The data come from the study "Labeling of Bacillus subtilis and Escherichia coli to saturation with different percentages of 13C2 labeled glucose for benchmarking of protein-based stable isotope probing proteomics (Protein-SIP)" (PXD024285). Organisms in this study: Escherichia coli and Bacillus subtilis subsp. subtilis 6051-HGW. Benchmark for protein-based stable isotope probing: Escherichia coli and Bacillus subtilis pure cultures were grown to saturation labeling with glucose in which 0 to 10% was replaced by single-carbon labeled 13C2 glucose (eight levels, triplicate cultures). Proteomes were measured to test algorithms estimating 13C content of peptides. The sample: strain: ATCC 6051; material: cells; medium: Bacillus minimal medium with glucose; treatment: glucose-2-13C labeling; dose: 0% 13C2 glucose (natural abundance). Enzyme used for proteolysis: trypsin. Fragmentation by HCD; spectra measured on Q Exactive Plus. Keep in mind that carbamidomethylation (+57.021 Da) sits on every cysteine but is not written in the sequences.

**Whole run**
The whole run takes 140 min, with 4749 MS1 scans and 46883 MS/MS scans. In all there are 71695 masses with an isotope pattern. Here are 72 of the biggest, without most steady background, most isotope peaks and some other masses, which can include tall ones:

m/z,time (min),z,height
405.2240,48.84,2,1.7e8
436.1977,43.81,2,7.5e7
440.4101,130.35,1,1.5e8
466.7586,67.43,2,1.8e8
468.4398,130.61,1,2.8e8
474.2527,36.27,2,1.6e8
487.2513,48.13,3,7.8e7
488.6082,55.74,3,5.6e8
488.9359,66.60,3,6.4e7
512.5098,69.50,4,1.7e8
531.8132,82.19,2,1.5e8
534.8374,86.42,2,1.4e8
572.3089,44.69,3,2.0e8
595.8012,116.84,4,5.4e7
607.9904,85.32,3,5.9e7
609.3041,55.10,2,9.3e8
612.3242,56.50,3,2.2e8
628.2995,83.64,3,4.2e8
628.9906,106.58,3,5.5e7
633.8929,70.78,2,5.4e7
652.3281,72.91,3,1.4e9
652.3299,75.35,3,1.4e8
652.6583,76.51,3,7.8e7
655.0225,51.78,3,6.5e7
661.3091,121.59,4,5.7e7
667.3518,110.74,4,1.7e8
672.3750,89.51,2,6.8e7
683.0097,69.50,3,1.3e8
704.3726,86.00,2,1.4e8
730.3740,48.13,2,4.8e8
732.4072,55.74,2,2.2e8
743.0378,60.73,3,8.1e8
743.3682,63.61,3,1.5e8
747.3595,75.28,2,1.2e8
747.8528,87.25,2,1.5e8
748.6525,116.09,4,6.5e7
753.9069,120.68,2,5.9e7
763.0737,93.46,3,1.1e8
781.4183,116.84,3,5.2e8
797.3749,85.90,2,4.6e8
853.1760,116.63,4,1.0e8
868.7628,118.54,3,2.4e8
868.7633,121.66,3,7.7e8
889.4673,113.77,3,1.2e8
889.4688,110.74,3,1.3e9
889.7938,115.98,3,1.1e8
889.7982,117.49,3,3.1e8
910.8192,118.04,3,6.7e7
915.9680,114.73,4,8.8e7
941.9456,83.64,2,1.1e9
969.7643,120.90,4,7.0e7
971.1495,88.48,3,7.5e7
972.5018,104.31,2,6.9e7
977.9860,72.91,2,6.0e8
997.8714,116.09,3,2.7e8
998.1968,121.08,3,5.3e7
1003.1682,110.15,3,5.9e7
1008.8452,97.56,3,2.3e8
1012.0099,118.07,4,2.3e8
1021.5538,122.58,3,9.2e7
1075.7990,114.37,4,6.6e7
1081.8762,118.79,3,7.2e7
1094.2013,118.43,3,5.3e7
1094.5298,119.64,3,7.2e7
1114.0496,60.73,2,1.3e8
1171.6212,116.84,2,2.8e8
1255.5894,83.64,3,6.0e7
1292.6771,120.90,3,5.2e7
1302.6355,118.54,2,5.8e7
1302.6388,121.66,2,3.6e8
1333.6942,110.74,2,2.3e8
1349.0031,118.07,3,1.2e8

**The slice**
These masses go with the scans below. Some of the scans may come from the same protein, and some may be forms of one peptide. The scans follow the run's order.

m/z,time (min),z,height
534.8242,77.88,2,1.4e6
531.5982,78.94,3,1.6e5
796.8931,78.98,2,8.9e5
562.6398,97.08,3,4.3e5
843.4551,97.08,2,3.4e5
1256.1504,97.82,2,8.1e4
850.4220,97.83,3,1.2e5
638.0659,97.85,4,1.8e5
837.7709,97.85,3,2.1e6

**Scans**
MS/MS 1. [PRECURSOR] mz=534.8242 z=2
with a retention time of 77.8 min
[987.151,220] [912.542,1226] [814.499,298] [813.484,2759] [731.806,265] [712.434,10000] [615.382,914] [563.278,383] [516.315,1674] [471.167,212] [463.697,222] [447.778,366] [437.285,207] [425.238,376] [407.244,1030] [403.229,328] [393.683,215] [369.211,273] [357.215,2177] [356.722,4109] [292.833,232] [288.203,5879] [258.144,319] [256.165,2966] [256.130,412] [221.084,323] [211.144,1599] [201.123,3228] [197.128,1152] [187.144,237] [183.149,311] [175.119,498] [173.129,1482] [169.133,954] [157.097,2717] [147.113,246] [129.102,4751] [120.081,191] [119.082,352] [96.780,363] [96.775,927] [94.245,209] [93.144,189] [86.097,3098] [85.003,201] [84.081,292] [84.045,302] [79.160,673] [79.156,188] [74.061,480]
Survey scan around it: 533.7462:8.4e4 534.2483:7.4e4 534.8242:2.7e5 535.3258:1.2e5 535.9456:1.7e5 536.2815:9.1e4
Possible peptides:
  GVVTPVIDLR: 99%
Source protein: Chemotaxis protein CheW (cheW, P39802)
Matched peaks:
74.06 → immonium T
86.10 → immonium L/I
129.10 → a2
157.10 → b2
169.13 → internal PV-28
173.13 → internal VT-28
175.12 → y1
197.13 → internal PV
201.12 → internal VT
256.17 → b3
288.20 → y2
356.72 → y6(2+)
357.22 → b4
403.23 → y3
407.24 → y7(2+)
425.24 → internal PVID
447.78 → y8-18(2+)
516.32 → y4
615.38 → y5
712.43 → y6
813.48 → y7
912.54 → y8

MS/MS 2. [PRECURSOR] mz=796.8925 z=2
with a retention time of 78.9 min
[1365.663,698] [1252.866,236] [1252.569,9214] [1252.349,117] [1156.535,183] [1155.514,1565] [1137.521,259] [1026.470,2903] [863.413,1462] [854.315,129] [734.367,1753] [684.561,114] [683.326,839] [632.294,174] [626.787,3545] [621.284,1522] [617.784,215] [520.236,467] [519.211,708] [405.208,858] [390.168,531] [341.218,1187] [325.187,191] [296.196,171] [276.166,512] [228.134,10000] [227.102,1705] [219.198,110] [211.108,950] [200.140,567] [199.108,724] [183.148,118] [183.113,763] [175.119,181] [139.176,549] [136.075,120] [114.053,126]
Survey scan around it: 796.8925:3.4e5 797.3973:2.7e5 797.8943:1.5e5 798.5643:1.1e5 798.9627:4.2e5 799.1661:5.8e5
Possible peptides:
  LNLPEYEITDETR: 99%
Source protein: Chemotaxis protein CheW (cheW, P39802)
Matched peaks:
136.08 → immonium Y
175.12 → y1
199.11 → internal PE-28
200.14 → a2
211.11 → b2-17
227.10 → internal PE
228.13 → b2
276.17 → y2
325.19 → internal NLP
341.22 → b3
390.17 → internal PEY
405.21 → y3
519.21 → internal PEYE
520.24 → y4
617.78 → y10-18(2+)
621.28 → y5
626.79 → y10(2+)
632.29 → internal PEYEI
683.33 → y11(2+)
734.37 → y6
863.41 → y7
1026.47 → y8
1155.51 → y9
1252.57 → y10
1365.66 → y11

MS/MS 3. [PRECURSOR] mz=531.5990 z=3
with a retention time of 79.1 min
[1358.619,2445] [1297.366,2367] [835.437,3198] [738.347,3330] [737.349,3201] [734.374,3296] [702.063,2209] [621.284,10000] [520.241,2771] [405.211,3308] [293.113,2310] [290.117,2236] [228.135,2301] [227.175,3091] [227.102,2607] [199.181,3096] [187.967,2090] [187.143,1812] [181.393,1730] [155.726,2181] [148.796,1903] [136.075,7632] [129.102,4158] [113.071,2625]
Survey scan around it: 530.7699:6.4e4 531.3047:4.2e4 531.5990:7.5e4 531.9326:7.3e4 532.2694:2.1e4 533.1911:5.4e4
Same neutral mass as scan 2, at another charge and at about the same time. The peaks in common include scan 2's b2, y3, y4, y5 and y6.
Possible peptides:
  LNLPEYEITDETR: 90%
Source protein: Chemotaxis protein CheW (cheW, P39802)
Matched peaks:
136.08 → immonium Y
228.14 → b2
405.21 → y3
520.24 → y4
621.28 → y5
734.37 → y6

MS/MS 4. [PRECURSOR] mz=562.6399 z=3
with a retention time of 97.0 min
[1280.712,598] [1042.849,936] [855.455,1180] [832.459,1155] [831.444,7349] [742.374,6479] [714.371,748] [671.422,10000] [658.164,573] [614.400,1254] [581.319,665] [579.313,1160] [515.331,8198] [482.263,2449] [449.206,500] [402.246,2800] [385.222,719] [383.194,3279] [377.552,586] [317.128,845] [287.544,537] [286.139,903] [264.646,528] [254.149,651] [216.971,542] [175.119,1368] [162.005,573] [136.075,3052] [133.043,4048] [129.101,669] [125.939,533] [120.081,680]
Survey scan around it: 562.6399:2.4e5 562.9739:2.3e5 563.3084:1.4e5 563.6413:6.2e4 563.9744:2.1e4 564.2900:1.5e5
Possible peptides:
  VPGVEPYICGVINLR: 98%
Source protein: Chemotaxis protein CheW (cheW, P39802)
Matched peaks:
133.04 → immonium C(cam)
136.08 → immonium Y
175.12 → y1
254.15 → b3
286.14 → internal GVE
317.13 → internal CGV
383.19 → internal PGVE
385.22 → y3-17
402.25 → y3
482.26 → b5
515.33 → y4
579.31 → b6
614.40 → y5
671.42 → y6
742.37 → b7
831.44 → y7
855.46 → b8

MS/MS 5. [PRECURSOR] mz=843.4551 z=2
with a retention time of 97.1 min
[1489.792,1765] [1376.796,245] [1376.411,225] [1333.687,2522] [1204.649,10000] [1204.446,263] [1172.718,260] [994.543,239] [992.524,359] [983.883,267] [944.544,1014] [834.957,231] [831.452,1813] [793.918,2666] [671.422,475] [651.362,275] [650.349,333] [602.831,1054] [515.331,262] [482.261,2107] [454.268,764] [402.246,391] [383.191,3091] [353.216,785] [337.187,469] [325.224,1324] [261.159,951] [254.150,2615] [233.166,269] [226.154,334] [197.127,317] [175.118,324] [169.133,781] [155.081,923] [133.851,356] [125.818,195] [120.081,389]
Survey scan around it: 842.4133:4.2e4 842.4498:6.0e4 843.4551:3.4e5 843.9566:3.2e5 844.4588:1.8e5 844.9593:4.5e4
Same neutral mass as scan 4, at another charge and at about the same time. Shared peaks include scan 4's b3, b5, y1, y3, y4, y6 and y7.
Possible peptides:
  VPGVEPYICGVINLR: 99%
Source protein: Chemotaxis protein CheW (cheW, P39802)
Matched peaks:
155.08 → internal PG
169.13 → a2
175.12 → y1
197.13 → b2
226.15 → a3
254.15 → b3
325.22 → a4
353.22 → b4
383.19 → internal PGVE
402.25 → y3
454.27 → a5
482.26 → b5
515.33 → y4
602.83 → y10(2+)
671.42 → y6
793.92 → y14(2+)
831.45 → y7
834.96 → precursor-17(2+)
944.54 → y8
1204.65 → y10
1333.69 → y11
1489.79 → y13

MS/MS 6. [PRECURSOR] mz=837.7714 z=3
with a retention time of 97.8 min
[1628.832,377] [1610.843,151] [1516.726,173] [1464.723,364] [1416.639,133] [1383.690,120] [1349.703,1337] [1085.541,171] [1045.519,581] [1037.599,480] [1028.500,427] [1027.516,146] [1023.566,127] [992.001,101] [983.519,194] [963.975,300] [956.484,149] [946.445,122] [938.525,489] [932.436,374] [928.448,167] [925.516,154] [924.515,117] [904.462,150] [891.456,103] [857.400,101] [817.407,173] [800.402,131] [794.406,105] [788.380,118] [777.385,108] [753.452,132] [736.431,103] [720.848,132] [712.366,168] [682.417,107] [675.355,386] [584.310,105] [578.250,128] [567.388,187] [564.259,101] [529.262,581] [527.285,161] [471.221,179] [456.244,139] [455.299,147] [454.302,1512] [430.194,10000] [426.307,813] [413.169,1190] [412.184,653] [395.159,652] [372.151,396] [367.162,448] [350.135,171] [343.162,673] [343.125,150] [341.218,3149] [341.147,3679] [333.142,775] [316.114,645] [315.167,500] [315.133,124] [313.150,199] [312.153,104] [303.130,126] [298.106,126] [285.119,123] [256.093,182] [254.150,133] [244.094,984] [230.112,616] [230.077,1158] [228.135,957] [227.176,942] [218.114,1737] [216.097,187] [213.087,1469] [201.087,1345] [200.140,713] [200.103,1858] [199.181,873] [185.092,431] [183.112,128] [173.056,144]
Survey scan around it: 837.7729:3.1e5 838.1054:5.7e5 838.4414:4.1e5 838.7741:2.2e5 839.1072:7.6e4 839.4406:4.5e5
Possible peptides:
  LLNIIDANAVLDKESSQSAVPDQA: 99%
Source protein: Chemotaxis protein CheW (cheW, P39802)
Matched peaks:
185.09 → internal PD-28
199.18 → a2
200.10 → y2-18
200.14 → internal LN-28
201.09 → y2-17
213.09 → internal PD
216.10 → internal SQ
218.11 → y2
227.18 → b2
228.14 → internal LN
244.09 → internal DQ
285.12 → internal SSQ-18
303.13 → internal SSQ
315.13 → y3-18
316.11 → y3-17
333.14 → y3
341.15 → internal PDQ
341.22 → b3
372.15 → internal DANA
412.18 → y4-18
413.17 → y4-17
426.31 → a4
430.19 → y4
454.30 → b4
456.24 → internal NIID
529.26 → y5
567.39 → b5
682.42 → b6
736.43 → b7-17
753.45 → b7
938.53 → b9
983.52 → b19-17(2+)
1037.60 → b10

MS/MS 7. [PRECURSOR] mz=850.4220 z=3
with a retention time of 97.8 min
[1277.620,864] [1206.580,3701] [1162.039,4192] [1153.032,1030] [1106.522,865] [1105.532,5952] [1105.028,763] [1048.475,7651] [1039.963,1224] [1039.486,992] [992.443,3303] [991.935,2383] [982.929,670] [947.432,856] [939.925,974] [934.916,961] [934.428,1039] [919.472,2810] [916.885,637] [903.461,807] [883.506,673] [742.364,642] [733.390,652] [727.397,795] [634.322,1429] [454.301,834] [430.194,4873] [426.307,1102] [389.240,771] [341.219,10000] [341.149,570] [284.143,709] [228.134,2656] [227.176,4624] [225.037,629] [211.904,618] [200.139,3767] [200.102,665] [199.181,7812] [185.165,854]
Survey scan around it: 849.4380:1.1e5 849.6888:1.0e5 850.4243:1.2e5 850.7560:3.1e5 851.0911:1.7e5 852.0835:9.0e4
Possible peptides:
  LKNEEIGVGFNAATGEWVNMIEK: 90%
Source protein: Chaperonin GroEL (groEL, P28598)
Matched peaks:
389.24 → y3
634.32 → y5
727.40 → b6
733.39 → y6
919.47 → y7
1105.53 → y9
1206.58 → y10
1277.62 → y11

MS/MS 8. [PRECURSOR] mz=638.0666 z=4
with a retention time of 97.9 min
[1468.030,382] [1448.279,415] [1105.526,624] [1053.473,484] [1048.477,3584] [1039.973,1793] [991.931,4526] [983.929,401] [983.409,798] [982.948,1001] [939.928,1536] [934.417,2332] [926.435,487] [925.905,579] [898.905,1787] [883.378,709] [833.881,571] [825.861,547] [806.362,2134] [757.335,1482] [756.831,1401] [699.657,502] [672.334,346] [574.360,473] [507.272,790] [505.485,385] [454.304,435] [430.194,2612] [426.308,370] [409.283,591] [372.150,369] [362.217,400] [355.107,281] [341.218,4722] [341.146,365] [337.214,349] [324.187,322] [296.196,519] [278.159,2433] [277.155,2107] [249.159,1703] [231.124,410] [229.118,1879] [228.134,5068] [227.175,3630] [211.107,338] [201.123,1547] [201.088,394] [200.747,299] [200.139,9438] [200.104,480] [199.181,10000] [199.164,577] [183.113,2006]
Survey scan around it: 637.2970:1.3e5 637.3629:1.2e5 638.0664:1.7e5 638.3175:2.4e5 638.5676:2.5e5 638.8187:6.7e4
Possible peptides:
  LLNIIDANAVLDKESSQSAVPDQA + a calcium ion in place of two protons (+37.947 Da) (site open): 40%
  something else: 60%
Source protein: Chemotaxis protein CheW (cheW, P39802), if the peptide is right
Matched peaks:
199.18 → a2
200.10 → y2-18
200.14 → internal LN-28
201.09 → y2-17
201.12 → internal ID-28
227.18 → b2
228.13 → internal LN
229.12 → internal ID
324.19 → b3-17
341.15 → internal PDQ
341.22 → b3
372.15 → internal DANA
426.31 → a4
430.19 → y4
454.30 → b4
756.83 → y14(2+)
757.34 → y14(2+)+i
806.36 → y15(2+)
898.91 → y17(2+)
925.91 → y18-17(2+)
934.42 → y18(2+)
983.41 → y19-17(2+)
991.93 → y19(2+)
1039.97 → y20-17(2+)
1048.48 → y20(2+)

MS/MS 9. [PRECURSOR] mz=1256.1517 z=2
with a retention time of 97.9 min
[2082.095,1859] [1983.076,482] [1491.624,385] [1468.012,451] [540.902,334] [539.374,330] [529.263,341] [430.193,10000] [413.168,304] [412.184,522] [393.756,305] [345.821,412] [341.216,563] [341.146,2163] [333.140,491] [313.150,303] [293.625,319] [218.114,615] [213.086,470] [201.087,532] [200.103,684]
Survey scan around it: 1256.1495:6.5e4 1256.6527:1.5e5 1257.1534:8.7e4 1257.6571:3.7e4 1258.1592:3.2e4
The same neutral mass as scan 6, at another charge and at about the same time. Recurring here: scan 6's b3, y2, y3, y4 and y5.
Possible peptides:
  LLNIIDANAVLDKESSQSAVPDQA: 60%
  something else: 40%
Source protein: Chemotaxis protein CheW (cheW, P39802), if the peptide is right
Matched peaks:
200.10 → y2-18
201.09 → y2-17
213.09 → internal PD
218.11 → y2
333.14 → y3
341.15 → internal PDQ
341.22 → b3
412.18 → y4-18
413.17 → y4-17
430.19 → y4
529.26 → y5
2082.10 → b20

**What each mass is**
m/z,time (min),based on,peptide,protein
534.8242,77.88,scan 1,GVVTPVIDLR,cheW
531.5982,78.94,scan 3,LNLPEYEITDETR,cheW
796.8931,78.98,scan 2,LNLPEYEITDETR,cheW
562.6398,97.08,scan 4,VPGVEPYICGVINLR,cheW
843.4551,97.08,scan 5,VPGVEPYICGVINLR,cheW
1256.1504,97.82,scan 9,LLNIIDANAVLDKESSQSAVPDQA (uncertain),"cheW, if the peptide is right"
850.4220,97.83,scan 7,LKNEEIGVGFNAATGEWVNMIEK,groEL
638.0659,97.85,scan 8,LLNIIDANAVLDKESSQSAVPDQA with a calcium ion in place of two protons (+37.947 Da); the site is not settled (only a guess),"cheW, if the peptide is right"
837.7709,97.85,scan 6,LLNIIDANAVLDKESSQSAVPDQA,cheW

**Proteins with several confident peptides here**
- Scans 1, 2, 3, 4, 5 and 6: 4 peptides of Chemotaxis protein CheW (cheW, P39802). These scans cover residues 40-64, 67-79 and 133-156 of its 156 residues. Scans 8 and 9 may belong here too.